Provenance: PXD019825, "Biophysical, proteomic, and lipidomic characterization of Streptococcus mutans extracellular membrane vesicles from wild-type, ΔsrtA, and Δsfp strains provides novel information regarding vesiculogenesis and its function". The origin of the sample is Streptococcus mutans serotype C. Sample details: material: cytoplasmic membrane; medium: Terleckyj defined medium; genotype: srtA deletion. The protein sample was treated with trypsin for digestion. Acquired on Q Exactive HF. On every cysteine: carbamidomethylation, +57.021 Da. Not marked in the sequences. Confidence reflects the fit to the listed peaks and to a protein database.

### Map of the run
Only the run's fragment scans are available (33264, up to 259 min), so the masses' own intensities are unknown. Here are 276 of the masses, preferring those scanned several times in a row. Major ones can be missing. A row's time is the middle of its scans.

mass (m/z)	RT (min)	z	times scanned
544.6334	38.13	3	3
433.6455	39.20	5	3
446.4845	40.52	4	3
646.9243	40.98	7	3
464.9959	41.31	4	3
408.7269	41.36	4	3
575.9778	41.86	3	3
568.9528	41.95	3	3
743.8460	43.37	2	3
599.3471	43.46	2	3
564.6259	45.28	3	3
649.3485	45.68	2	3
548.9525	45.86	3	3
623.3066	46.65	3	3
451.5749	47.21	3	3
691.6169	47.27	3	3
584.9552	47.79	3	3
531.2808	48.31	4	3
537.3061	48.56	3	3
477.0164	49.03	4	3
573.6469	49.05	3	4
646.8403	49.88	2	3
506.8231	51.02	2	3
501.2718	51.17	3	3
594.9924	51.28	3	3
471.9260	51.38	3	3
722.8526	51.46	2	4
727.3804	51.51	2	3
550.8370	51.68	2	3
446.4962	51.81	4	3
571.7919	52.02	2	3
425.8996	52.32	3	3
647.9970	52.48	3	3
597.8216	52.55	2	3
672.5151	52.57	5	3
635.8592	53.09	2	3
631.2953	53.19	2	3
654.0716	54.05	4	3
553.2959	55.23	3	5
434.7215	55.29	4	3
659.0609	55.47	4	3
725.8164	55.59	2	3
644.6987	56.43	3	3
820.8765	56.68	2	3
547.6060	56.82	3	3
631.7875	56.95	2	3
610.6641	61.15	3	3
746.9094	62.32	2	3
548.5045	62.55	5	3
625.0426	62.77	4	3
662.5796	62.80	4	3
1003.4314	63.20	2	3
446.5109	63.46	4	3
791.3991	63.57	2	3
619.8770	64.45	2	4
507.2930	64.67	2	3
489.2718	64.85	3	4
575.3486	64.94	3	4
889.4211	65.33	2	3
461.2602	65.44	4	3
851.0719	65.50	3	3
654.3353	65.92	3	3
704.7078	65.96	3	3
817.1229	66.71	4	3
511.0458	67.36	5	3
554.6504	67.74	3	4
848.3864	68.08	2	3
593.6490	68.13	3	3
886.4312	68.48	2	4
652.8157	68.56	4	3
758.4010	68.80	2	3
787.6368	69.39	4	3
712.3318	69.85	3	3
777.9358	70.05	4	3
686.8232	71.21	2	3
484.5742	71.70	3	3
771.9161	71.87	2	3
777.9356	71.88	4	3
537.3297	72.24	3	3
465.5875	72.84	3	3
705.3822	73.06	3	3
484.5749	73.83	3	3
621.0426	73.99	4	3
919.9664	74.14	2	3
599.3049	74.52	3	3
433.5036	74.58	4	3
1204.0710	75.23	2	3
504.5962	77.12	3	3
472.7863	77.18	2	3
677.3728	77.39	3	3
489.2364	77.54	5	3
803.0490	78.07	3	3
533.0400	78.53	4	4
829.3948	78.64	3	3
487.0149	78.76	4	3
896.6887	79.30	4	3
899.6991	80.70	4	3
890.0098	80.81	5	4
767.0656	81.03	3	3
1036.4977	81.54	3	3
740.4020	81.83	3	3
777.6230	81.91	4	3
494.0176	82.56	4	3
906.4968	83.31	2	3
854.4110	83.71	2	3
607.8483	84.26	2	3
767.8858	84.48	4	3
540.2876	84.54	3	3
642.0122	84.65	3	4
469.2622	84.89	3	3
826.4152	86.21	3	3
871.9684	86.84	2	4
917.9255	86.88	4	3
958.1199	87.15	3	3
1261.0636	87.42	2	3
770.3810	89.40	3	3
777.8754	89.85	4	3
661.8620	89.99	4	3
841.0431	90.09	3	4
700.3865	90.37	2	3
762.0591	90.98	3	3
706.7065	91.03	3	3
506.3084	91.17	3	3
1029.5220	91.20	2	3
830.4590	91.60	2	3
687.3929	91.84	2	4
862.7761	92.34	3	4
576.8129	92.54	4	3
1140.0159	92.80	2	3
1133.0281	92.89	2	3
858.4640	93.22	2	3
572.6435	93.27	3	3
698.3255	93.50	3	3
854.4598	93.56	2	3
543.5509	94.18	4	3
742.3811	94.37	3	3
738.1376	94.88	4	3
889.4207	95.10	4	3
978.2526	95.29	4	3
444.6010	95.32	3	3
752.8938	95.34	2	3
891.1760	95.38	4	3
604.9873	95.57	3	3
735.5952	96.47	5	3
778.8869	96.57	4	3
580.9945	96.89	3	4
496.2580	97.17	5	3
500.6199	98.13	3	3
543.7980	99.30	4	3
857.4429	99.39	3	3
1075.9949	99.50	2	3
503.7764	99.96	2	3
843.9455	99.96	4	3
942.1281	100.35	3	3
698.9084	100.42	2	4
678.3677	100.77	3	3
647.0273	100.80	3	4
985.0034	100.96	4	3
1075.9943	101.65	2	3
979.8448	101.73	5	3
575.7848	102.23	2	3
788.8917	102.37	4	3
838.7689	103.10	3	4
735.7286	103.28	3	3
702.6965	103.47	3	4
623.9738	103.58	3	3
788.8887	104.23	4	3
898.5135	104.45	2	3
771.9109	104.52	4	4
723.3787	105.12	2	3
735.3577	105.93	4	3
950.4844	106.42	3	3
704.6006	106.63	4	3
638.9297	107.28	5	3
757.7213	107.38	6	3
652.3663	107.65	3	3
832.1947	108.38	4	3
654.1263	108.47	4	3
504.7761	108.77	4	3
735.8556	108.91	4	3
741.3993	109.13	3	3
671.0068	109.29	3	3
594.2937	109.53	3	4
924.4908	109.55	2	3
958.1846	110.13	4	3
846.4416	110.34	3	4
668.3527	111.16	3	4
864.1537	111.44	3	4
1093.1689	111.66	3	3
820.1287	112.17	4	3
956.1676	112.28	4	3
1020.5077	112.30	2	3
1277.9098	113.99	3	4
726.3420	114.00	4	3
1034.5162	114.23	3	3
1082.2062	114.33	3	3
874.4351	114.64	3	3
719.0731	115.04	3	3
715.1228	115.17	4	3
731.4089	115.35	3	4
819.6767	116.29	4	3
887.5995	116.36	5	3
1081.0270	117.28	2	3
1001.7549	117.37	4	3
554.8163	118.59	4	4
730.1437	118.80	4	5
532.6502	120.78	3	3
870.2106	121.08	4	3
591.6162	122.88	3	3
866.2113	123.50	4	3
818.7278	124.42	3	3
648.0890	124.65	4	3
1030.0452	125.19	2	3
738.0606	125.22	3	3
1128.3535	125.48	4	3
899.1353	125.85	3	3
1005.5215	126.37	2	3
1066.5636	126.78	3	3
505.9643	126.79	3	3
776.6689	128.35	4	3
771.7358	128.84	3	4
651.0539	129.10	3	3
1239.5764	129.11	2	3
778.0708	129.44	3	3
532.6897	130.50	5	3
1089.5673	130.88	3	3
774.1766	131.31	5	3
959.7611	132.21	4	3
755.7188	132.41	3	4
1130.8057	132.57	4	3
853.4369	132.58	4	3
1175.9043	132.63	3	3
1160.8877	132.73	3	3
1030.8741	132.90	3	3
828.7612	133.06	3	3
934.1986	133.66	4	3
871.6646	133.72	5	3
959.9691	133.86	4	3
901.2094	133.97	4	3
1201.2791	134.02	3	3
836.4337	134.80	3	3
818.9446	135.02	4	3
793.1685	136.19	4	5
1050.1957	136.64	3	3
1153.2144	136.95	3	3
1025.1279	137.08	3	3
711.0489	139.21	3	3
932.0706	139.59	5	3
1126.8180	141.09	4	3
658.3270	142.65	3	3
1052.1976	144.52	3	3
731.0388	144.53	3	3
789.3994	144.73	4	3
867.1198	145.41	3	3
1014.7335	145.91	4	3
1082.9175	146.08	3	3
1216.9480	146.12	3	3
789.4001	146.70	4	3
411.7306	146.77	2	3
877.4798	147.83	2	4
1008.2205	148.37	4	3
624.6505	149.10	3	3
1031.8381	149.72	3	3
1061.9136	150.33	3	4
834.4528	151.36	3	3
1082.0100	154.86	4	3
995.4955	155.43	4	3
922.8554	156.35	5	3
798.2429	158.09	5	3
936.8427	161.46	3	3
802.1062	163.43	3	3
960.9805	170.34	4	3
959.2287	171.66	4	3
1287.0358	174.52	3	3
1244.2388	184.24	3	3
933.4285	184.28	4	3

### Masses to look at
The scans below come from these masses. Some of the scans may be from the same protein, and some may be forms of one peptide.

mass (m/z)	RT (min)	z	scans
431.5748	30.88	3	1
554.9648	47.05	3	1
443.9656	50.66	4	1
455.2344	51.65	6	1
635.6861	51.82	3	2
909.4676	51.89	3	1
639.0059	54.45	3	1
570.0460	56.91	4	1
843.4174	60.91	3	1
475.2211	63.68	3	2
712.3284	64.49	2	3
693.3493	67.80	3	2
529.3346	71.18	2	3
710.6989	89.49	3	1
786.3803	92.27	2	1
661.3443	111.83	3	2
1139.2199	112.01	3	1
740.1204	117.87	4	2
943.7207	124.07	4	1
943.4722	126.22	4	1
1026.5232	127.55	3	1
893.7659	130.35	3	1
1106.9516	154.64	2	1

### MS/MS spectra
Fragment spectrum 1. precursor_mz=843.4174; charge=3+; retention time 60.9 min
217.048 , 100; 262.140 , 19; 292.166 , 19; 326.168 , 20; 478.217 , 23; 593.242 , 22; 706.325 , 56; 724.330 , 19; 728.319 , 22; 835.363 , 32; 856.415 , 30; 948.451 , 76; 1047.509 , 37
Assignments: 262.140 (y2 +DK); 478.217 (y4 +SE); 593.242 (y5 +D); 706.325 (y6 +L); 835.363 (y7 +Q[Deamidated]); 948.451 (y8 +I); 1047.509 (y9 +V); 728.319 (b6); 856.415 (b7 +K); 292.166 (internal-YK)
Best hit: SAYKDYKPEVTAQVIQ[Deamidated]LDSEDK
How sure: very likely
From: Foldase protein PrsA (prsA, Q8CVC6)

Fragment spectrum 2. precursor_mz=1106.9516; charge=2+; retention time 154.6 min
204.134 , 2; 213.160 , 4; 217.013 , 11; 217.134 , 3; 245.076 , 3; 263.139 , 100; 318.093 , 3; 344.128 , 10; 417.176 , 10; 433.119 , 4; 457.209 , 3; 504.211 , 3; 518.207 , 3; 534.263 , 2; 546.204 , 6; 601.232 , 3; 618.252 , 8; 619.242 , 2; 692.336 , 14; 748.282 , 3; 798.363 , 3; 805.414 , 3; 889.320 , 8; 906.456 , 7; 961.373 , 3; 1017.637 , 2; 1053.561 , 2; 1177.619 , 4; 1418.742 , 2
Assignments: 263.139 (y2 +PF); 245.076 (b2 +DE); 748.282 (b7); 318.093 (internal-SDD); 344.128 (internal-PMD); 417.176 (internal-PFGD); 433.119 (internal-SDDD); 457.209 (internal-PMDI); 504.211 (internal-PFGDS); 618.252 (internal-PFGDSN)
Best hit: DESPFGDSNPMDISDDDLPF
How sure: toss-up
From: Single-stranded DNA-binding protein (ssb, Q8DSD8), if the peptide is right

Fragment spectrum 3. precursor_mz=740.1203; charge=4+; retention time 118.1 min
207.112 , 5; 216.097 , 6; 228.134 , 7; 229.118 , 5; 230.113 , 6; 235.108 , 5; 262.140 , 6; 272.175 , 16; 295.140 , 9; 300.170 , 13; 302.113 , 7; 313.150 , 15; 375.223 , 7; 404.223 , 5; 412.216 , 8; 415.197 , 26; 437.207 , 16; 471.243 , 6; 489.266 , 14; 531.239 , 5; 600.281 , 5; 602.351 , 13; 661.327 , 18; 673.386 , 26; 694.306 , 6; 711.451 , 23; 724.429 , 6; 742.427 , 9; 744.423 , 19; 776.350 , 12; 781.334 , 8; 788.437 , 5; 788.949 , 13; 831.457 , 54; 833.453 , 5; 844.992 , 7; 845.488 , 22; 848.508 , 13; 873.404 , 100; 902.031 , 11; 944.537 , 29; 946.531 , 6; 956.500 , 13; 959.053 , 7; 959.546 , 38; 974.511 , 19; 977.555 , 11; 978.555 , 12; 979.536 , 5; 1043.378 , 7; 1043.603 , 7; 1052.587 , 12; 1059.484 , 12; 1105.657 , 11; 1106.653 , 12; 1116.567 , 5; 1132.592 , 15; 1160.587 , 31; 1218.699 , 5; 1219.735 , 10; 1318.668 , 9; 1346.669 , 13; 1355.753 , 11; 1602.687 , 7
Assignments: 262.140 (y2 +DK); 375.223 (y3 +L); 489.266 (y4 +N); 602.351 (y5 +L); 673.386 (y6 +A); 744.423 (y7 +A); 831.457 (y8 +S); 944.537 (y9 +L); 1043.603 (y10 +V); 1355.753 (y13 +PSQ); 531.239 (b5); 694.306 (b6 +Y); 781.334 (b7 +S); 1602.687 (b15); 833.453 (y16-H2O²⁺); 230.113 (internal-SAA); 295.140 (internal-PSQ-H2O); 313.150 (internal-PSQ); 412.216 (internal-NLPS)
Best hit: GDKTEYSFDSGSTNLPSQVLSAALNLDK
How sure: very likely
From: Foldase protein PrsA (prsA, Q8CVC6)
Likely co-fragmented peptide: DFRPLLMTWWPDQETQR, charge 3, m/z 740.36; its peaks: 404.223 (y3); 661.327 (y5); 742.427 (b6); 776.350 (y6); 873.404 (y7); 974.511 (b8); 1059.484 (y8); 1160.587 (b9); 1346.669 (b10)

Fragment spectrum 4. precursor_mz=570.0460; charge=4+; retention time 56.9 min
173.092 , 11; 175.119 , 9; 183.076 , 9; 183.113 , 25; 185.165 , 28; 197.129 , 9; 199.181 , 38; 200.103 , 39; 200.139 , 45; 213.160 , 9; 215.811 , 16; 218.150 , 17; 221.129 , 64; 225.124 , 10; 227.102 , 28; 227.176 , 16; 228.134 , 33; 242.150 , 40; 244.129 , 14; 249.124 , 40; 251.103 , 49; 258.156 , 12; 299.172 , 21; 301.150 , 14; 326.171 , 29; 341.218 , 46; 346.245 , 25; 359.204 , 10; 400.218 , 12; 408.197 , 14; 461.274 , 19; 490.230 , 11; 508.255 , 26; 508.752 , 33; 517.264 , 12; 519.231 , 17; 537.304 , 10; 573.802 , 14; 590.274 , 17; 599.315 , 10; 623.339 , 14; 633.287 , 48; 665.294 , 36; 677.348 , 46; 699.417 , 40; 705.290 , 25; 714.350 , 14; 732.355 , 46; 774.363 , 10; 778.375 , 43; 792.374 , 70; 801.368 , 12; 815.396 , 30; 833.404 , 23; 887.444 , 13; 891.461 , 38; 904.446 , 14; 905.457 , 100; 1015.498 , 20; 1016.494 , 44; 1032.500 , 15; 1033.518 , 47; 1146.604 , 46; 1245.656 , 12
Assignments: 218.150 (y2 +AK); 346.245 (y3 +K); 461.274 (y4 +D); 677.348 (y6 +SE); 792.374 (y7 +D); 905.457 (y8 +L); 1033.518 (y9 +Q); 517.264 (y9²⁺); 1146.604 (y10 +I); 573.802 (y10²⁺); 623.339 (y11²⁺ +V); 633.287 (b5); 732.355 (b6 +V); 833.404 (b7 +T); 904.446 (b8 +A); 1032.500 (b9 +Q); 200.139 (y2-H2O); 774.363 (y7-H2O); 887.444 (y8-H2O); 1015.498 (y9-H2O); 1016.494 (y9-NH3); 508.255 (y9-H2O²⁺); 508.752 (y9-NH3²⁺); 714.350 (b6-H2O); 815.396 (b7-H2O); 408.197 (b7-H2O²⁺); 251.103 (a2); 173.092 (internal-TA); 185.165 (internal-VI-CO); 200.103 (internal-AQ); 213.160 (internal-VI); 227.102 (internal-PE); 228.134 (internal-QV); 242.150 (internal-IQ); 244.129 (internal-DK); 299.172 (internal-AQV); 301.150 (internal-TAQ); 326.171 (internal-PEV); 341.218 (internal-QVI); 400.218 (internal-VTAQ)
Best hit: DYKPEVTAQVIQLDSEDKAK
How sure: near certain
From: Foldase protein PrsA (prsA, Q8CVC6)

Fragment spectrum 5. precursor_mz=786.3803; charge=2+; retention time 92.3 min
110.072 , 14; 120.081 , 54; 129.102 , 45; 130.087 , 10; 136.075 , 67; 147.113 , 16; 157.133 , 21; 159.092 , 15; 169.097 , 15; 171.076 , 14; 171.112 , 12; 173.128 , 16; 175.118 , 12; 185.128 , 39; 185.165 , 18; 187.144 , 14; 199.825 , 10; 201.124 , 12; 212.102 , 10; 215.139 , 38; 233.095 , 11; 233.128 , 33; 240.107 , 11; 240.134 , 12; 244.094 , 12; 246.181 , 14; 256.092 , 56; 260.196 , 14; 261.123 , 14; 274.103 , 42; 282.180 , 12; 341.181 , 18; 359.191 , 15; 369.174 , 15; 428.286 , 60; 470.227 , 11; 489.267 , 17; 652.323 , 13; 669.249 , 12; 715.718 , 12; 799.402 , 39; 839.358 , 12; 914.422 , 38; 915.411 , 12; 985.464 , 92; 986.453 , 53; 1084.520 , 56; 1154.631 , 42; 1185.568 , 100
Assignments: 147.113 (y1 +K); 246.181 (y2 +V); 489.267 (y4 +NE); 652.323 (y5 +Y); 799.402 (y6 +F); 914.422 (y7 +D); 985.464 (y8 +A); 1084.520 (y9 +V); 1185.568 (y10 +T); 274.103 (b3 +GDT); 129.102 (y1-H2O); 130.087 (y1-NH3); 256.092 (b3-H2O); 369.174 (b4-H2O); 470.227 (b5-H2O); 171.112 (internal-VA); 173.128 (internal-TV-CO); 187.144 (internal-TI-CO); 201.124 (internal-TV); 215.139 (internal-TI); 244.094 (internal-NE); 120.081 (imm. F); 136.075 (imm. Y)
Best hit: GDTITVADFYNEVK
How sure: near certain
From: Foldase protein PrsA (prsA, Q8CVC6)

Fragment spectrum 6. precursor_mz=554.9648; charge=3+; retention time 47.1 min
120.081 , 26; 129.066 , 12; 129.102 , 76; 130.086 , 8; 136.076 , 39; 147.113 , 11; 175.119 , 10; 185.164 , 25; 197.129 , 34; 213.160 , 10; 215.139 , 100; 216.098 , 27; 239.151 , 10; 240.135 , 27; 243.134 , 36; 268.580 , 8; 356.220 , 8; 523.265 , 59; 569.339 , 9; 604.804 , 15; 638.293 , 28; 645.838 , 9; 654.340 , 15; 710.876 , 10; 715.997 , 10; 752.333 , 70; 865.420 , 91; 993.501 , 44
Assignments: 175.119 (y1 +R); 523.265 (y4 +SNF); 638.293 (y5 +D); 752.333 (y6 +N); 865.420 (y7 +L); 993.501 (y8 +K); 604.804 (y10²⁺ +SQ); 654.340 (y11²⁺ +V); 710.876 (y12²⁺ +I); 243.134 (b2 +EI); 356.220 (b3 +I); 645.838 (y11-NH3²⁺); 215.139 (a2); 185.164 (internal-IV-CO); 213.160 (internal-IV); 216.098 (internal-SQ); 120.081 (imm. F)
Best hit: EIIVSQKLNDSNFR
How sure: near certain
From: Foldase protein PrsA (prsA, Q8CVC6)

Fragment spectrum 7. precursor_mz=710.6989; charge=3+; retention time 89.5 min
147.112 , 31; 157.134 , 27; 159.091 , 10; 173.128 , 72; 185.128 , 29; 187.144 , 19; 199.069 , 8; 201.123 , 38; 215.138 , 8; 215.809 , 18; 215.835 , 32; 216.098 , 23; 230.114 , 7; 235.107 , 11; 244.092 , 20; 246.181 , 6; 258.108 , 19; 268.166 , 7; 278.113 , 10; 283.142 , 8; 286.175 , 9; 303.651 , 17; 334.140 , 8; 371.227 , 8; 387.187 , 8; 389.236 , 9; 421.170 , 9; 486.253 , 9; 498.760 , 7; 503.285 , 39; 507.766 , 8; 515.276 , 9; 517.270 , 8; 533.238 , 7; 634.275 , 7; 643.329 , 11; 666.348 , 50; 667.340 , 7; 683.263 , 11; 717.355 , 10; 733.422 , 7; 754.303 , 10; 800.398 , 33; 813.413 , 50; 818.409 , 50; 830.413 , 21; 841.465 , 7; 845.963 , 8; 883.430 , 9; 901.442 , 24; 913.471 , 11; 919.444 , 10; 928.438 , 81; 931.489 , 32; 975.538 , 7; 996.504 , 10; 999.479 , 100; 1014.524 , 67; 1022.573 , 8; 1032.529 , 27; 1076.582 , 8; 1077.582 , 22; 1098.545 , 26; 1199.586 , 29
Assignments: 147.112 (y1 +K); 246.181 (y2 +V); 389.236 (y3 +E[Methyl]); 503.285 (y4 +N); 666.348 (y5 +Y); 813.413 (y6 +F); 928.438 (y7 +D); 999.479 (y8 +A); 1098.545 (y9 +V); 1199.586 (y10 +T); 185.128 (b2 +IA); 286.175 (b3 +T); 717.355 (b7); 818.409 (b8 +T); 931.489 (b9 +I); 1032.529 (b10 +T); 371.227 (y3-H2O); 486.253 (y4-NH3); 268.166 (b3-H2O); 800.398 (b8-H2O); 913.471 (b9-H2O); 1014.524 (b10-H2O); 507.766 (b10-H2O²⁺); 157.134 (a2); 173.128 (internal-TV-CO); 187.144 (internal-TI-CO); 201.123 (internal-TV); 215.138 (internal-TI); 230.114 (internal-NE[Methyl]-CO); 258.108 (internal-NE[Methyl]); 278.113 (internal-YN); 334.140 (internal-ADF); 387.187 (internal-GDTI); 421.170 (internal-YNE[Methyl])
Best hit: IATMKGDTITVADFYNE[Methyl]VK
How sure: very likely
From: Foldase protein PrsA (prsA, Q8CVC6)

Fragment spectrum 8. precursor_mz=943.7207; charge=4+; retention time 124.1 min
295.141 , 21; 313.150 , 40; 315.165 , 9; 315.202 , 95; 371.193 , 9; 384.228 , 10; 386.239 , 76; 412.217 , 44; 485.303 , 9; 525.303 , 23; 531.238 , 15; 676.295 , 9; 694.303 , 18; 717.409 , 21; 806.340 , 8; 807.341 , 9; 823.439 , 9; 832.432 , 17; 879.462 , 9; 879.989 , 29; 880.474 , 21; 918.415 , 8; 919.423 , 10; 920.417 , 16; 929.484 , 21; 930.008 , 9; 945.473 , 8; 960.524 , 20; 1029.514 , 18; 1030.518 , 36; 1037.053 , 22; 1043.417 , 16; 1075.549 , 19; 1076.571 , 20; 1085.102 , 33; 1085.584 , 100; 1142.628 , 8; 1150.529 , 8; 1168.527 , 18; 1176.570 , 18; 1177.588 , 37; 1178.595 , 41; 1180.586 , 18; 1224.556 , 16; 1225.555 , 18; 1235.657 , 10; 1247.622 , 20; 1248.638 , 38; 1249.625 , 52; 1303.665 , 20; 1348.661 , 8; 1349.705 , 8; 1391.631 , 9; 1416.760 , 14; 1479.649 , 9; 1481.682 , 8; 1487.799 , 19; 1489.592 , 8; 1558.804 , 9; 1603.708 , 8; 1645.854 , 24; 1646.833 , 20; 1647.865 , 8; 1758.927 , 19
Relative to scan 3, the neutral mass is about 814.40 Da heavier. Recurring here: that scan's b5 and b6. Shifted by that mass: that scan's y4 to 1303.665 (y12 here), y5 to 1416.760 (y13 here), y6 to 1487.799 (y14 here), y7 to 1558.804 (y15 here), y8 to 1645.854 (y16 here).
Assignments: 717.409 (y7); 832.432 (y8 +D); 960.524 (y9 +K); 1075.549 (y10 +D); 1303.665 (y12 +N[Deamidated]L); 1416.760 (y13 +L); 1487.799 (y14 +A); 1558.804 (y15 +A); 1645.854 (y16 +S); 823.439 (y16²⁺); 1758.927 (y17 +L); 879.989 (y17²⁺); 1037.053 (y20²⁺ +SQV); 1085.584 (y21²⁺ +P); 531.238 (b5); 694.303 (b6 +Y); 1043.417 (b9 +SFD); 1489.592 (b14); 1076.571 (y21-H2O²⁺); 676.295 (b6-H2O); 295.141 (internal-PSQ-H2O); 313.150 (internal-PSQ); 315.165 (internal-SQV); 371.193 (internal-AALN[Deamidated]); 412.217 (internal-NLPS); 525.303 (internal-PSQVL)
Best hit: GDKTEYSFDSGSTNLPSQVLSAALN[Deamidated]LDKDGVSDVIK
How sure: very likely
From: Foldase protein PrsA (prsA, Q8CVC6)

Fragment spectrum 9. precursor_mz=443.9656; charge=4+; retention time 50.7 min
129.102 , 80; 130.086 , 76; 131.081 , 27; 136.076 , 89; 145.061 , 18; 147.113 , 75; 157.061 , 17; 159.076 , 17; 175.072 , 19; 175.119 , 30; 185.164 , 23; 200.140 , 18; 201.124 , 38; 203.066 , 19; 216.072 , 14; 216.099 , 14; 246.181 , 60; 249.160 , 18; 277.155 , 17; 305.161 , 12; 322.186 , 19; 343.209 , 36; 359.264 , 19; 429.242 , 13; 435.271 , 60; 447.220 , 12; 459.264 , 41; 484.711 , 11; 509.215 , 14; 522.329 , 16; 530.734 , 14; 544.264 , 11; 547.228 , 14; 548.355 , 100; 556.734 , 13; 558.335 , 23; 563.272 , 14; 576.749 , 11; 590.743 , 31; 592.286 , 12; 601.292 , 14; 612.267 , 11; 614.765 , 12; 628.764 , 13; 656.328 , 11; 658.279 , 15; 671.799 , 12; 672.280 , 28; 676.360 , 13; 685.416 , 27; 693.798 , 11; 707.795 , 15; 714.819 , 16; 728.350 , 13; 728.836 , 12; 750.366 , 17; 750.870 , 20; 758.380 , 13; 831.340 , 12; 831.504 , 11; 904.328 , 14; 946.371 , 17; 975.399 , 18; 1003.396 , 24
Assignments: none made
Best hit: unassigned

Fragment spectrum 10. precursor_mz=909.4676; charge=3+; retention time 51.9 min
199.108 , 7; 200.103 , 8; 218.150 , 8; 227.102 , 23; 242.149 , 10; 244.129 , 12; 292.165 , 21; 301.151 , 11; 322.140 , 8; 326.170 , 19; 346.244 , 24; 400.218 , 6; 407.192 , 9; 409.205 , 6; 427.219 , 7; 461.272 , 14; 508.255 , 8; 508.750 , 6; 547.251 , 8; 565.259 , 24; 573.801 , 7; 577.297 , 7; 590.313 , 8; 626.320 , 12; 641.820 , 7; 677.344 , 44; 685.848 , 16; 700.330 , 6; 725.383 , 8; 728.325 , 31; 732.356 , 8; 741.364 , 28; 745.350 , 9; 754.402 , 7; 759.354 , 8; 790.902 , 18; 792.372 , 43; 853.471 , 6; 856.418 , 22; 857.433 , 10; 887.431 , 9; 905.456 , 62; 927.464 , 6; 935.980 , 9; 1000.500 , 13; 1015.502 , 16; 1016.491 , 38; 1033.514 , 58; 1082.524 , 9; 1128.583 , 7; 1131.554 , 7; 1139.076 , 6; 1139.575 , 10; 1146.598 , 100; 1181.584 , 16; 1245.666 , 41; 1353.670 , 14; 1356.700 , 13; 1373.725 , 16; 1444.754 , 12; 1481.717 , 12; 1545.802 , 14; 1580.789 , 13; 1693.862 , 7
Compared with scan 4, this peptide measures about 449.23 Da heavier. Recurring here: that scan's y3, y4, y6, y7, y8, y9, y10 and y10²⁺. Shifted by that mass: scan 4's b5 to 1082.524 (b9 here), b6 to 1181.584 (b10 here), b8 to 1353.670 (b12 here), b9 to 1481.717 (b13 here).
Assignments: 218.150 (y2 +AK); 346.244 (y3 +K); 461.272 (y4 +D); 590.313 (y5 +E); 677.344 (y6 +S); 792.372 (y7 +D); 905.456 (y8 +L); 1033.514 (y9 +Q); 1146.598 (y10 +I); 573.801 (y10²⁺); 1245.666 (y11 +V); 1373.725 (y12 +Q); 1444.754 (y13 +A); 1545.802 (y14 +T); 935.980 (y17²⁺ +PEV); 1139.076 (y20²⁺ +DYK); 322.140 (b3 +SAY); 565.259 (b5 +KD); 728.325 (b6 +Y); 856.418 (b7 +K); 1082.524 (b9 +PE); 1181.584 (b10 +V); 641.820 (b11²⁺ +T); 1353.670 (b12 +A); 1481.717 (b13 +Q); 741.364 (b13²⁺); 1580.789 (b14 +V); 790.902 (b14²⁺); 1693.862 (b15 +I); 1015.502 (y9-H2O); 1016.491 (y9-NH3); 508.255 (y9-H2O²⁺); 508.750 (y9-NH3²⁺); 1128.583 (y10-H2O); 1356.700 (y12-NH3); 927.464 (y17-NH3²⁺); 547.251 (b5-H2O); 732.356 (b13-H2O²⁺); 700.330 (a6); 199.108 (internal-PE-CO); 200.103 (internal-AQ); 227.102 (internal-PE); 242.149 (internal-IQ); 244.129 (internal-KD); 292.165 (internal-YK); 301.151 (internal-TAQ); 326.170 (internal-PEV); 400.218 (internal-VTAQ); 407.192 (internal-YKD); 427.219 (internal-PEVT); 1139.575 (y20²⁺ 13C)
Best hit: SAYKDYKPEVTAQVIQLDSEDKAK
How sure: near certain
From: Foldase protein PrsA (prsA, Q8CVC6)

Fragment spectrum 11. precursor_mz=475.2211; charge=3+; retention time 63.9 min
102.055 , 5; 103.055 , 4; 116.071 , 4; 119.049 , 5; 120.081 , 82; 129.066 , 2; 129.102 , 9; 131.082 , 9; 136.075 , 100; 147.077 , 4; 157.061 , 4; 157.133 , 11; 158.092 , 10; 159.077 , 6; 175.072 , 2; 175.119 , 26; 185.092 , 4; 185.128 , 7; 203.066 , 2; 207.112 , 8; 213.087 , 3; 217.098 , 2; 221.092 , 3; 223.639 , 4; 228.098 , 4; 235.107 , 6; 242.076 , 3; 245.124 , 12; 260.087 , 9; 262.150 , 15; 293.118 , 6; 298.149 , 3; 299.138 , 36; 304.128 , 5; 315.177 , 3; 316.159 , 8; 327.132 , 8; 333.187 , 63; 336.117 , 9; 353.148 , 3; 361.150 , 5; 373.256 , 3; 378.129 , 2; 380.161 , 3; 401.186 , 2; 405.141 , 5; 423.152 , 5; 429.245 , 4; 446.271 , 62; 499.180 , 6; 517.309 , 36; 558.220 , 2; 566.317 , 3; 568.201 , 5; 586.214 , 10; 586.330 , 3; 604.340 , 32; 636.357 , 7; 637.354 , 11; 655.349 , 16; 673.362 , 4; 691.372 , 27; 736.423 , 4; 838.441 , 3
Assignments: 175.119 (y1 +R); 262.150 (y2 +S); 333.187 (y3 +A); 446.271 (y4 +L); 223.639 (y4²⁺); 517.309 (y5 +A); 604.340 (y6 +S); 691.372 (y7 +S); 838.441 (y8 +F); 327.132 (b2 +YY); 499.180 (b4 +GD); 586.214 (b5 +S); 158.092 (y1-NH3); 245.124 (y2-NH3); 315.177 (y3-H2O); 316.159 (y3-NH3); 429.245 (y4-NH3); 586.330 (y6-H2O); 673.362 (y7-H2O); 568.201 (b5-H2O); 299.138 (a2); 558.220 (a5); 131.082 (internal-SA-CO); 147.077 (internal-SS-CO); 157.061 (internal-SS-H2O); 157.133 (internal-AL-CO); 159.077 (internal-SA); 175.072 (internal-SS); 185.128 (internal-AL); 203.066 (internal-DS); 207.112 (internal-SF-CO); 217.098 (internal-SF-H2O); 221.092 (internal-YG); 235.107 (internal-SF); 242.076 (internal-GDS-H2O); 260.087 (internal-GDS); 336.117 (internal-YGD); 423.152 (internal-YGDS); 120.081 (imm. F); 136.075 (imm. Y)
Best hit: YYGDSFSSALASR
How sure: near certain
From: Foldase protein PrsA (prsA, Q8CVC6)

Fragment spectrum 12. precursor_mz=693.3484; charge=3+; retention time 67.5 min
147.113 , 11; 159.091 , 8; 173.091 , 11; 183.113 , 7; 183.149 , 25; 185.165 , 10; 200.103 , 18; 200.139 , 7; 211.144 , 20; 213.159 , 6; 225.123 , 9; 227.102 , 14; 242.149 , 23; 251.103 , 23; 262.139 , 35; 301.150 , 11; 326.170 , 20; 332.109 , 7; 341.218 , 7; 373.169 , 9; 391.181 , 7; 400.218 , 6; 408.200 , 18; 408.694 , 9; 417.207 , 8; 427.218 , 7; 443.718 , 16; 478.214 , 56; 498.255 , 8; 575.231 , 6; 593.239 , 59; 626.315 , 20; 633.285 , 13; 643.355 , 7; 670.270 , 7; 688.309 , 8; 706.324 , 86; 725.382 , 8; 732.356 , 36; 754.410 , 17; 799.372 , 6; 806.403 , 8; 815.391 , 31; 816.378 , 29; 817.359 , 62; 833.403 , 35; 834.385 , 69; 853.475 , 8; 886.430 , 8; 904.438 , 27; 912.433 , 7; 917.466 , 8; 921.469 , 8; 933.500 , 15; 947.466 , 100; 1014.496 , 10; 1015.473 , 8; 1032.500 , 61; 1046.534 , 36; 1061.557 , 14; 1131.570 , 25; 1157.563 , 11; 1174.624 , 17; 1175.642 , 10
Against scan 4, the neutral mass is about 199.13 Da lighter. The peaks in common include that scan's b5, b6, b7, b8 and b9. Shifted by that mass: that scan's y3 to 147.113 (y1 here), y4 to 262.139 (y2 here), y6 to 478.214 (y4 here), y7 to 593.239 (y5 here), y8 to 706.324 (y6 here).
Assignments: 147.113 (y1 +K); 262.139 (y2 +D); 391.181 (y3 +E); 478.214 (y4 +S); 593.239 (y5 +D); 706.324 (y6 +L); 834.385 (y7 +Q); 947.466 (y8 +I); 1046.534 (y9 +V); 633.285 (b5); 732.356 (b6 +V); 833.403 (b7 +T); 417.207 (b7²⁺); 904.438 (b8 +A); 1032.500 (b9 +Q); 1131.570 (b10 +V); 373.169 (y3-H2O); 575.231 (y5-H2O); 688.309 (y6-H2O); 817.359 (y7-NH3); 1157.563 (y10-NH3); 815.391 (b7-H2O); 816.378 (b7-NH3); 408.200 (b7-H2O²⁺); 408.694 (b7-NH3²⁺); 886.430 (b8-H2O); 443.718 (b8-H2O²⁺); 1014.496 (b9-H2O); 1015.473 (b9-NH3); 251.103 (a2); 173.091 (internal-TA); 185.165 (internal-VI-CO); 200.103 (internal-AQ); 213.159 (internal-VI); 227.102 (internal-PE); 242.149 (internal-IQ); 301.150 (internal-TAQ); 326.170 (internal-PEV); 332.109 (internal-DSE); 341.218 (internal-QVI); 400.218 (internal-VTAQ); 427.218 (internal-PEVT); 498.255 (internal-PEVTA); 626.315 (internal-PEVTAQ)
Best hit: DYKPEVTAQVIQLDSEDK
How sure: near certain
From: Foldase protein PrsA (prsA, Q8CVC6)

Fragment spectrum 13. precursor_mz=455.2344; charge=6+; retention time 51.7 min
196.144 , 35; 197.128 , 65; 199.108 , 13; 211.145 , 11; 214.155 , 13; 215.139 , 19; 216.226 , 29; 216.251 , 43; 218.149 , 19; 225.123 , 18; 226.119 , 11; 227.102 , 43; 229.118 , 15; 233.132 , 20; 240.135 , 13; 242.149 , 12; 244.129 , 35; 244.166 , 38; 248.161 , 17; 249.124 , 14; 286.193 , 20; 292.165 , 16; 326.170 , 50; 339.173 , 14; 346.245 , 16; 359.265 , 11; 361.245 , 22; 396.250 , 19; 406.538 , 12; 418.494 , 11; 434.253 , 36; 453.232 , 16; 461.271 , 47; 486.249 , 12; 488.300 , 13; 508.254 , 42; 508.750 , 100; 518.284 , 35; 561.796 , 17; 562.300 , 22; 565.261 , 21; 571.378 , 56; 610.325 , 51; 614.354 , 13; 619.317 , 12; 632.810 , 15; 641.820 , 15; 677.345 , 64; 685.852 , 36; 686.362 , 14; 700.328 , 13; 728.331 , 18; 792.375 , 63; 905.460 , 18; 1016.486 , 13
Same neutral mass as scan 10, in a different charge state and at about the same time. The peaks in common include that scan's b6, b11²⁺, y2, y3, y4, y6, y7 and y8.
Assignments: 218.149 (y2 +AK); 346.245 (y3 +K); 461.271 (y4 +D); 677.345 (y6 +SE); 339.173 (y6²⁺); 792.375 (y7 +D); 905.460 (y8 +L); 453.232 (y8²⁺); 565.261 (b5); 728.331 (b6 +Y); 641.820 (b11²⁺); 1016.486 (y9-NH3); 508.254 (y9-H2O²⁺); 508.750 (y9-NH3²⁺); 632.810 (b11-H2O²⁺); 700.328 (a6); 326.170 (internal-PEV)
Best hit: SAYKDYKPEVTAQVIQLDSEDKAK
How sure: very likely
From: Foldase protein PrsA (prsA, Q8CVC6)

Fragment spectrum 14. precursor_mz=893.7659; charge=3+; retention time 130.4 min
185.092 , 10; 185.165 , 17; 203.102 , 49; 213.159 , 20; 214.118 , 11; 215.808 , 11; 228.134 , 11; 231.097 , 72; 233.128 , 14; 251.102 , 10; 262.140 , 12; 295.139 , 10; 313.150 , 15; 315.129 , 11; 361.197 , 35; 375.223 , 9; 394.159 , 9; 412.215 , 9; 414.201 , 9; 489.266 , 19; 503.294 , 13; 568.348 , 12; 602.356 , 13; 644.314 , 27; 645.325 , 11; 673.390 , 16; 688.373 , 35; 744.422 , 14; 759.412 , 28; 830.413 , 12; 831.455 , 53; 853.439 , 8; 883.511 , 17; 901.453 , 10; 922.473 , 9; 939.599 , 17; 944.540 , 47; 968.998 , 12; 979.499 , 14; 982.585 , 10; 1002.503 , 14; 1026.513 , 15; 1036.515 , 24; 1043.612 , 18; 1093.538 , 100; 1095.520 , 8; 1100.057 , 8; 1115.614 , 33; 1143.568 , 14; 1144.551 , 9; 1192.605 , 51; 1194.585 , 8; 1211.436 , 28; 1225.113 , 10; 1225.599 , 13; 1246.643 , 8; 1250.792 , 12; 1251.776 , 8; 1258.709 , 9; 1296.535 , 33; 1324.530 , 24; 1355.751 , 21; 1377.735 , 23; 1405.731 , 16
Compared with scan 3, this peptide measures about 278.18 Da lighter. Shared peaks include that scan's y4, y5, y6, y7, y8, y9, y10 and y13. Shifted by that mass: scan 3's b15 to 1324.530 (b12 here).
Assignments: 262.140 (y2 +DK); 375.223 (y3 +L); 489.266 (y4 +N); 602.356 (y5 +L); 673.390 (y6 +A); 744.422 (y7 +A); 831.455 (y8 +S); 944.540 (y9 +L); 1043.612 (y10 +V); 1258.709 (y12 +SQ); 1355.751 (y13 +P); 1026.513 (y20²⁺); 1100.057 (y21²⁺ +F); 1143.568 (y22²⁺ +S); 1225.113 (y23²⁺ +Y); 231.097 (b2 +TE); 394.159 (b3 +Y); 1211.436 (b11); 1324.530 (b12 +L); 203.102 (a2); 1296.535 (a12); 295.139 (internal-PSQ-H2O); 313.150 (internal-PSQ)
Best hit: TEYSFDSGSTNLPSQVLSAALNLDK with a sodium ion in place of a proton (+21.982 Da) (unlocalised)
How sure: very likely
From: Foldase protein PrsA (prsA, Q8CVC6)

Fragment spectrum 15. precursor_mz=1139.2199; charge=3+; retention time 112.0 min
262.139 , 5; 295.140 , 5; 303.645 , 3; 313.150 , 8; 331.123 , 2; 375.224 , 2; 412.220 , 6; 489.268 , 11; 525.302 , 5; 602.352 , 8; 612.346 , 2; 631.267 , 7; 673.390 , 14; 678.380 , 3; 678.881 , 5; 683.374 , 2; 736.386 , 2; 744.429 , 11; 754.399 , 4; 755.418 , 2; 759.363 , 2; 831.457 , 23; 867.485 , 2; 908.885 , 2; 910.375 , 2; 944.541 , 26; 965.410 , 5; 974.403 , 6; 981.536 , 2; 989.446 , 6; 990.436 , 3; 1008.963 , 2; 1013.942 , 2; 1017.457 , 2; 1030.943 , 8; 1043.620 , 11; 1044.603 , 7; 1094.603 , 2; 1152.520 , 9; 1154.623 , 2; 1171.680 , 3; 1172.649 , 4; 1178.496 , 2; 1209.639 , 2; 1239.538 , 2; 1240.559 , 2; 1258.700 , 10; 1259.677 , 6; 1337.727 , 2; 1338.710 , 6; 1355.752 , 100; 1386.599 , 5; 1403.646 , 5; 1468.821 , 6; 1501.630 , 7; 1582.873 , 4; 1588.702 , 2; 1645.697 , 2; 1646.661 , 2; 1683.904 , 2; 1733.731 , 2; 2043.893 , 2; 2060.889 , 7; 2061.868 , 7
Relative to scan 3, this peptide measures about 458.19 Da heavier. The peaks in common include scan 3's y4, y5, y6, y7, y8, y9, y10 and y13. Moved by the same mass: scan 3's b5 to 989.446 (b9 here), b7 to 1239.538 (b11 here), b15 to 2060.889 (b19 here).
Assignments: 262.139 (y2 +DK); 375.224 (y3 +L); 489.268 (y4 +N); 602.352 (y5 +L); 673.390 (y6 +A); 744.429 (y7 +A); 831.457 (y8 +S); 944.541 (y9 +L); 1043.620 (y10 +V); 1171.680 (y11 +Q); 1258.700 (y12 +S); 1355.752 (y13 +P); 678.380 (y13²⁺); 1468.821 (y14 +L); 1582.873 (y15 +N); 1683.904 (y16 +T); 331.123 (b3 +DNT); 631.267 (b6 +KGD); 759.363 (b7 +K); 989.446 (b9 +TE); 1152.520 (b10 +Y); 1239.538 (b11 +S); 1386.599 (b12 +F); 1501.630 (b13 +D); 1588.702 (b14 +S); 1645.697 (b15 +G); 974.403 (b18²⁺ +STN); 2060.889 (b19 +L); 1030.943 (b19²⁺); 1154.623 (y11-NH3); 1337.727 (y13-H2O); 1338.710 (y13-NH3); 908.885 (b17-NH3²⁺); 965.410 (b18-H2O²⁺); 2043.893 (b19-NH3); 1178.496 (b22-NH3²⁺); 295.140 (internal-PSQ-H2O); 313.150 (internal-PSQ); 412.220 (internal-NLPS); 525.302 (internal-PSQVL)
Best hit: DNTKGDKTEYSFDSGSTNLPSQVLSAALNLDK
How sure: near certain
From: Foldase protein PrsA (prsA, Q8CVC6)

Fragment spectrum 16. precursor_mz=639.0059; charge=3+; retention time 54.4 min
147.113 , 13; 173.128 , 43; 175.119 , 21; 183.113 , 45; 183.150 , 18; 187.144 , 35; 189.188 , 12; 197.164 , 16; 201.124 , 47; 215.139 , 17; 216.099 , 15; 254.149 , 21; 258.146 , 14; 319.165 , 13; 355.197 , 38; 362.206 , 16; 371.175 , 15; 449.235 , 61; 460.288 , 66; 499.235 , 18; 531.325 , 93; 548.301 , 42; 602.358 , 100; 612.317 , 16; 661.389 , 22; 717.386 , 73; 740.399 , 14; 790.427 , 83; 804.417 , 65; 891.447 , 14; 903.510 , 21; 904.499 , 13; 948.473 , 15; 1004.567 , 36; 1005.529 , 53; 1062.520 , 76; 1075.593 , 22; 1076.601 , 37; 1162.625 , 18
Assignments: 175.119 (y1 +R); 460.288 (y4 +ATL); 531.325 (y5 +A); 602.358 (y6 +A); 717.386 (y7 +D); 804.417 (y8 +S); 891.447 (y9 +S); 948.473 (y10 +G); 1062.520 (y12 +GG); 740.399 (b7); 371.175 (internal-PIC); 499.235 (internal-PICAG); 612.317 (internal-PICAGL)
Best hit: KIPICAGLGGGSSDAAATLR
How sure: near certain
From: Putative 4-diphosphocytidyl-2-C-methyl-D-erythritol kinase (ipk, Q8DS40)
Likely co-fragmented peptide: LSATIELVSSQK, charge 2, m/z 638.36; its peaks: 147.113 (y1); 201.124 (b2); 449.235 (y4); 548.301 (y5); 661.389 (y6); 790.427 (y7); 903.510 (y8); 1004.567 (y9); 1075.593 (y10); 1162.625 (y11)

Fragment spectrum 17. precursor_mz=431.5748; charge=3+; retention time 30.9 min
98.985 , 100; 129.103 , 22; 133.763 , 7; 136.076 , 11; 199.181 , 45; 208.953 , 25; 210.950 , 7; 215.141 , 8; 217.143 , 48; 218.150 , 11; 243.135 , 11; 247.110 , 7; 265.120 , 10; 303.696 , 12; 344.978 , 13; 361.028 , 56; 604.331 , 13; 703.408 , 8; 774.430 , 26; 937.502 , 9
Assignments: 218.150 (y2 +AK); 604.331 (y5 +KEE); 774.430 (y7 +AV); 937.502 (y8 +Y); 129.103 (y1-H2O); 199.181 (a2); 136.076 (imm. Y)
Best hit: LIEYAVKEEAK
How sure: near certain
From: Foldase protein PrsA (prsA, Q8CVC6)

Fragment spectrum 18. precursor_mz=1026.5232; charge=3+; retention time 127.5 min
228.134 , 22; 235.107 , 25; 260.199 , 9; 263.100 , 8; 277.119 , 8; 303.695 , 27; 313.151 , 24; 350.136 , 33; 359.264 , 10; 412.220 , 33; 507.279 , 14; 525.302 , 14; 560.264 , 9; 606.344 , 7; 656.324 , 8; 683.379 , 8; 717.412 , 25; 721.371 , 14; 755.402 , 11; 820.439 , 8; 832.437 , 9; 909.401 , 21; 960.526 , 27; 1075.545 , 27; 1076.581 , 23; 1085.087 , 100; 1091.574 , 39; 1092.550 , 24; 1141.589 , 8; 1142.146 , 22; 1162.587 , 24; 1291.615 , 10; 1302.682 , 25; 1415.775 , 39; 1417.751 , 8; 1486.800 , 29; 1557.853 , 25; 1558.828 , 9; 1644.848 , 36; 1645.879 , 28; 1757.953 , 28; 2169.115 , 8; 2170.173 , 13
Against scan 8, this peptide measures about 694.31 Da lighter. Shared peaks include that scan's y7, y8, y9 and y10.
Assignments: 260.199 (y2 +IK); 359.264 (y3 +V); 717.412 (y7); 832.437 (y8 +D); 960.526 (y9 +K); 1075.545 (y10 +D); 1302.682 (y12 +NL); 1415.775 (y13 +L); 1486.800 (y14 +A); 1557.853 (y15 +A); 1644.848 (y16 +S); 1757.953 (y17 +L); 1085.087 (y21²⁺); 235.107 (b2 +SF); 350.136 (b3 +D); 909.401 (b9); 1076.581 (y21-NH3²⁺); 228.134 (internal-NL); 263.100 (internal-FD); 313.151 (internal-PSQ); 412.220 (internal-NLPS); 525.302 (internal-PSQVL)
Best hit: SFDSGSTNLPSQVLSAALNLDKDGVSDVIK
How sure: near certain
From: Foldase protein PrsA (prsA, Q8CVC6)

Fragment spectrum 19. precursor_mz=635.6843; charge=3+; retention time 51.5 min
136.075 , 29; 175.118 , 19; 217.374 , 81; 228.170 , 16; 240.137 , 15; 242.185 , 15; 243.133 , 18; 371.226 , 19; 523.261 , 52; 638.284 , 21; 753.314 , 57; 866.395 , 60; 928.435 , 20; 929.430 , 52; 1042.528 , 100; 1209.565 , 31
Compared with scan 6, this peptide measures about 242.16 Da heavier. The peaks in common include that scan's y1, y4 and y5.
Assignments: 175.118 (y1 +R); 523.261 (y4 +SNF); 638.284 (y5 +D); 753.314 (y6 +N[Deamidated]); 866.395 (y7 +L); 1209.565 (y10 +SQK); 242.185 (b2 +LK); 371.226 (b3 +E); 243.133 (internal-EI)
Best hit: LKEIIVSQKLN[Deamidated]DSNFR
How sure: near certain
From: Foldase protein PrsA (prsA, Q8CVC6)

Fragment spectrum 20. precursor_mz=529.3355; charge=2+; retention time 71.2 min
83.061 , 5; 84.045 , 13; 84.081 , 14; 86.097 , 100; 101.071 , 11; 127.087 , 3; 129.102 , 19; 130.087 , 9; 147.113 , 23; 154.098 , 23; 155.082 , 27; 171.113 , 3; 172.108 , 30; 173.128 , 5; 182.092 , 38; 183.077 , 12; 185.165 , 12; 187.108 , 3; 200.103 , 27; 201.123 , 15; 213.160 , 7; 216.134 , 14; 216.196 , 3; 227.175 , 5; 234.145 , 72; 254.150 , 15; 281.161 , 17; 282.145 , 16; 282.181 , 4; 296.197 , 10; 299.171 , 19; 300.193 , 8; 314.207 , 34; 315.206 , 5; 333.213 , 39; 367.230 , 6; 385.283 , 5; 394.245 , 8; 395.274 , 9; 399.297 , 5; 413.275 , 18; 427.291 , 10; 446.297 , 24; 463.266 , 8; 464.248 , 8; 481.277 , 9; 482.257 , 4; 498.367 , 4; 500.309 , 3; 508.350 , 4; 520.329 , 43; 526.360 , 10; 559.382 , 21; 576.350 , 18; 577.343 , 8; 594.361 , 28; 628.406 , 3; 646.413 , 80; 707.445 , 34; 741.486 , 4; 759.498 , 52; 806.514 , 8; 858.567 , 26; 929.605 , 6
Assignments: 147.113 (y1 +K); 234.145 (y2 +S); 333.213 (y3 +V); 446.297 (y4 +L); 559.382 (y5 +L); 646.413 (y6 +S); 759.498 (y7 +L); 858.567 (y8 +V); 929.605 (y9 +A); 200.103 (b2 +QA); 299.171 (b3 +V); 129.102 (y1-H2O); 130.087 (y1-NH3); 216.134 (y2-H2O); 315.206 (y3-H2O); 628.406 (y6-H2O); 741.486 (y7-H2O); 182.092 (b2-H2O); 183.077 (b2-NH3); 281.161 (b3-H2O); 282.145 (b3-NH3); 394.245 (b4-H2O); 481.277 (b5-H2O); 482.257 (b5-NH3); 594.361 (b6-H2O); 707.445 (b7-H2O); 806.514 (b8-H2O); 101.071 (a1); 172.108 (a2); 520.329 (p-H2O²⁺); 171.113 (internal-AV); 173.128 (internal-LS-CO); 185.165 (internal-VL-CO); 187.108 (internal-VS); 201.123 (internal-LS); 213.160 (internal-VL); 227.175 (internal-LL); 282.181 (internal-VLS-H2O); 296.197 (internal-LSL-H2O); 300.193 (internal-VLS); 314.207 (internal-LSL); 413.275 (internal-VLSL); 427.291 (internal-LSLL); 84.045 (imm. Q-NH3); 84.081 (imm. K-NH3); 86.097 (imm. L/I)
Best hit: QAVLSLLVSK
How sure: near certain
From: Foldase protein PrsA (prsA, Q8CVC6)

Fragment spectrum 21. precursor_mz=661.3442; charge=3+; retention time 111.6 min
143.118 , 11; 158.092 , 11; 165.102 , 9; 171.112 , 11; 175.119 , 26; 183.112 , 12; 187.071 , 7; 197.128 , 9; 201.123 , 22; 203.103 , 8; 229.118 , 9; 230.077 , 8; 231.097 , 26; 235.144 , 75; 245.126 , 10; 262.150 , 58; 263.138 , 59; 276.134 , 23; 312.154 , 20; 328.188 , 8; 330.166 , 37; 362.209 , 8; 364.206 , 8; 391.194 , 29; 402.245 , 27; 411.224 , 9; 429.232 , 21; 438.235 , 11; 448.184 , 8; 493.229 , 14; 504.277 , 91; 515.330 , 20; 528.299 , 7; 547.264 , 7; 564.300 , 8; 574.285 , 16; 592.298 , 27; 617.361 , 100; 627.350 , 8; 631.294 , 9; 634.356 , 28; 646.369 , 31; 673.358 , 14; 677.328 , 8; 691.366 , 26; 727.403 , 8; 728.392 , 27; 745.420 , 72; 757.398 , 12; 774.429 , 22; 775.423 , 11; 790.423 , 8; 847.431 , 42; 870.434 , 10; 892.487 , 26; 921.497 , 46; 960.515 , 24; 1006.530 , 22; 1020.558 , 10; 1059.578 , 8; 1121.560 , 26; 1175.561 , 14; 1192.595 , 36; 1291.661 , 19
Assignments: 175.119 (y1 +R); 262.150 (y2 +S); 391.194 (y3 +E); 504.277 (y4 +L); 617.361 (y5 +I); 745.420 (y6 +Q); 892.487 (y7 +F); 1006.530 (y8 +N); 1121.560 (y9 +D); 1192.595 (y10 +A); 1291.661 (y11 +V); 263.138 (b2 +VY); 362.209 (b3 +V); 592.298 (b5 +TE); 691.366 (b6 +V); 158.092 (y1-NH3); 727.403 (y6-H2O); 728.392 (y6-NH3); 364.206 (y6-H2O²⁺); 438.235 (y7-NH3²⁺); 1175.561 (y10-NH3); 245.126 (b2-H2O); 574.285 (b5-H2O); 673.358 (b6-H2O); 235.144 (a2); 564.300 (a5); 183.112 (internal-VT-H2O); 187.071 (internal-AD); 201.123 (internal-VT); 203.103 (internal-TE-CO); 229.118 (internal-EV); 230.077 (internal-DN); 231.097 (internal-TE); 276.134 (internal-FQ); 312.154 (internal-VTE-H2O); 328.188 (internal-EVV); 330.166 (internal-VTE); 429.232 (internal-VTEV); 448.184 (internal-ADNF); 493.229 (internal-YVTE)
Best hit: VYVTEVVADNFQILESR
How sure: near certain
From: Single-stranded DNA-binding protein (ssb, Q8DSD8)
Likely co-fragmented peptide: VAYKGAAADIVFQMLGGIR, charge 3, m/z 660.70; its peaks: 171.112 (b2); 402.245 (y4); 515.330 (y5); 646.369 (y6); 774.429 (y7); 847.431 (b9); 921.497 (y8); 960.515 (b10); 1020.558 (y9); 1059.578 (b11)

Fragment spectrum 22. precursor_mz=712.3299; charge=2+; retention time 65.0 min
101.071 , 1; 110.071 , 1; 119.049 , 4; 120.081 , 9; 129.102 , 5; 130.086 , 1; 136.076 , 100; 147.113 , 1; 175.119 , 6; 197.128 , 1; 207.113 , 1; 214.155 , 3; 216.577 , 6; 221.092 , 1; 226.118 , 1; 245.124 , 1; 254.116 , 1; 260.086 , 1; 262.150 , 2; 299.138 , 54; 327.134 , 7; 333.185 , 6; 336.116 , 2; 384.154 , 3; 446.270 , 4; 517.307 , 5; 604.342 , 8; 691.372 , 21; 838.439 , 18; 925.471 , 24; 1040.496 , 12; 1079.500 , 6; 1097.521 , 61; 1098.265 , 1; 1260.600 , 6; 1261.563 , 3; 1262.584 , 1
Same neutral mass as scan 11, in a different charge state. The peaks in common include scan 11's y1, y2, y3, y4, y5, y6, y7 and y8.
Assignments: 175.119 (y1 +R); 262.150 (y2 +S); 333.185 (y3 +A); 446.270 (y4 +L); 517.307 (y5 +A); 604.342 (y6 +S); 691.372 (y7 +S); 838.439 (y8 +F); 925.471 (y9 +S); 1040.496 (y10 +D); 1097.521 (y11 +G); 327.134 (b2 +YY); 384.154 (b3 +G); 245.124 (y2-NH3); 1079.500 (y11-H2O); 299.138 (a2); 221.092 (internal-YG); 260.086 (internal-GDS); 336.116 (internal-YGD); 120.081 (imm. F); 136.076 (imm. Y)
Best hit: YYGDSFSSALASR
How sure: near certain
From: Foldase protein PrsA (prsA, Q8CVC6)

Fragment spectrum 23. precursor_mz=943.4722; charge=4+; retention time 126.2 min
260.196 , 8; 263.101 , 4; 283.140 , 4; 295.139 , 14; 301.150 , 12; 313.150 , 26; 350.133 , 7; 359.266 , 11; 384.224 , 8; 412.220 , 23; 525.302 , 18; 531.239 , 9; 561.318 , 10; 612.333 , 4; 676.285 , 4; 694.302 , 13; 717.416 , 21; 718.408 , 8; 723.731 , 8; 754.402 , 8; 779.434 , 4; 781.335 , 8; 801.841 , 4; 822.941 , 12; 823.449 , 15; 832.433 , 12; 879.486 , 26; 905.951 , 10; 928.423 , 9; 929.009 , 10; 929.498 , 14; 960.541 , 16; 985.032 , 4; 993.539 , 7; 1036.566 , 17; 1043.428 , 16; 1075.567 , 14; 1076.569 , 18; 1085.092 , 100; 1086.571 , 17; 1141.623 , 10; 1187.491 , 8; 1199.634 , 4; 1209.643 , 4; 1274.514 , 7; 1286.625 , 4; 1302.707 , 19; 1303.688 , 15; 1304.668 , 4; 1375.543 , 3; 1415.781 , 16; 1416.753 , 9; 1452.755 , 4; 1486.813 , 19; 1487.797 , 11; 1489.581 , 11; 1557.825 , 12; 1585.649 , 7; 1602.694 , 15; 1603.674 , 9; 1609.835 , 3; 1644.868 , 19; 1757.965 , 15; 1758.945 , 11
Compared with scan 8, the neutral mass is about 0.99 Da lighter. Shared peaks include that scan's b5, b6, b9, b14, y7, y8, y9 and y10. Shifted by that mass, divided by the ion's charge: scan 8's y13 to 1415.781, y14 to 1486.813, y15 to 1557.825, y16 to 1644.868, y16²⁺ to 822.941.
Assignments: 260.196 (y2 +IK); 359.266 (y3 +V); 561.318 (y5 +SD); 717.416 (y7 +GV); 832.433 (y8 +D); 960.541 (y9 +K); 1075.567 (y10 +D); 1302.707 (y12 +NL); 1415.781 (y13 +L); 1486.813 (y14 +A); 1557.825 (y15 +A); 779.434 (y15²⁺); 1644.868 (y16 +S); 822.941 (y16²⁺); 1757.965 (y17 +L); 879.486 (y17²⁺); 929.009 (y18²⁺ +V); 1036.566 (y20²⁺ +SQ); 1085.092 (y21²⁺ +P); 723.731 (y21³⁺); 1141.623 (y22²⁺ +L); 301.150 (b3 +GDK); 531.239 (b5 +TE); 694.302 (b6 +Y); 781.335 (b7 +S); 928.423 (b8 +F); 1043.428 (b9 +D); 1187.491 (b11 +SG); 1274.514 (b12 +S); 1375.543 (b13 +T); 1489.581 (b14 +N); 1602.694 (b15 +L); 801.841 (b15²⁺); 1076.569 (y21-NH3²⁺); 283.140 (b3-H2O); 676.285 (b6-H2O); 1585.649 (b15-NH3); 263.101 (internal-FD); 295.139 (internal-PSQ-H2O); 313.150 (internal-PSQ); 350.133 (internal-SFD); 412.220 (internal-NLPS); 525.302 (internal-PSQVL); 612.333 (internal-PSQVLS); 823.449 (y16²⁺ 13C)
Best hit: GDKTEYSFDSGSTNLPSQVLSAALNLDKDGVSDVIK
How sure: near certain
From: Foldase protein PrsA (prsA, Q8CVC6)

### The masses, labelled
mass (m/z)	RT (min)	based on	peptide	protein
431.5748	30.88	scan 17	LIEYAVKEEAK	prsA
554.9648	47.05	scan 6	EIIVSQKLNDSNFR	prsA
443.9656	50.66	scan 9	unknown	-
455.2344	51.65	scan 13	SAYKDYKPEVTAQVIQLDSEDKAK	prsA
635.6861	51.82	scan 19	LKEIIVSQKLN[Deamidated]DSNFR	prsA
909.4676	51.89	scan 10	SAYKDYKPEVTAQVIQLDSEDKAK	prsA
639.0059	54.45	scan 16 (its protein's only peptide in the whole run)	KIPICAGLGGGSSDAAATLR	ipk (rests on one peptide)
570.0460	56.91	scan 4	DYKPEVTAQVIQLDSEDKAK	prsA
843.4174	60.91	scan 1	SAYKDYKPEVTAQVIQ[Deamidated]LDSEDK	prsA
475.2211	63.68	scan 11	YYGDSFSSALASR	prsA
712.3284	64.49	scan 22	YYGDSFSSALASR	prsA
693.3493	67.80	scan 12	DYKPEVTAQVIQLDSEDK	prsA
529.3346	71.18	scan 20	QAVLSLLVSK	prsA
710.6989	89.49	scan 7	IATMKGDTITVADFYNE[Methyl]VK	prsA
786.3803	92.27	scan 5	GDTITVADFYNEVK	prsA
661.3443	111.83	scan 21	VYVTEVVADNFQILESR	ssb
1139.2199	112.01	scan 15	DNTKGDKTEYSFDSGSTNLPSQVLSAALNLDK	prsA
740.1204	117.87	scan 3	GDKTEYSFDSGSTNLPSQVLSAALNLDK	prsA
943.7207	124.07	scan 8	GDKTEYSFDSGSTNLPSQVLSAALN[Deamidated]LDKDGVSDVIK	prsA
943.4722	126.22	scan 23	GDKTEYSFDSGSTNLPSQVLSAALNLDKDGVSDVIK	prsA
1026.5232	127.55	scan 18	SFDSGSTNLPSQVLSAALNLDKDGVSDVIK	prsA
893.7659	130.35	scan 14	TEYSFDSGSTNLPSQVLSAALNLDK with a sodium ion in place of a proton (+21.982 Da) (unlocalised)	prsA
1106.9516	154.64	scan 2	DESPFGDSNPMDISDDDLPF (uncertain)	ssb, if the peptide is right

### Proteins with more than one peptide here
- Scans 1, 3, 4, 5, 6, 7, 8, 10, 11, 12, 13, 14, 15, 17, 18, 19, 20, 22 and 23: 16 peptides of Foldase protein PrsA (prsA, Q8CVC6). These scans cover residues 31-49, 56-65, 90-102, 118-128, 138-161, 180-219 and 252-267 of its 333 residues.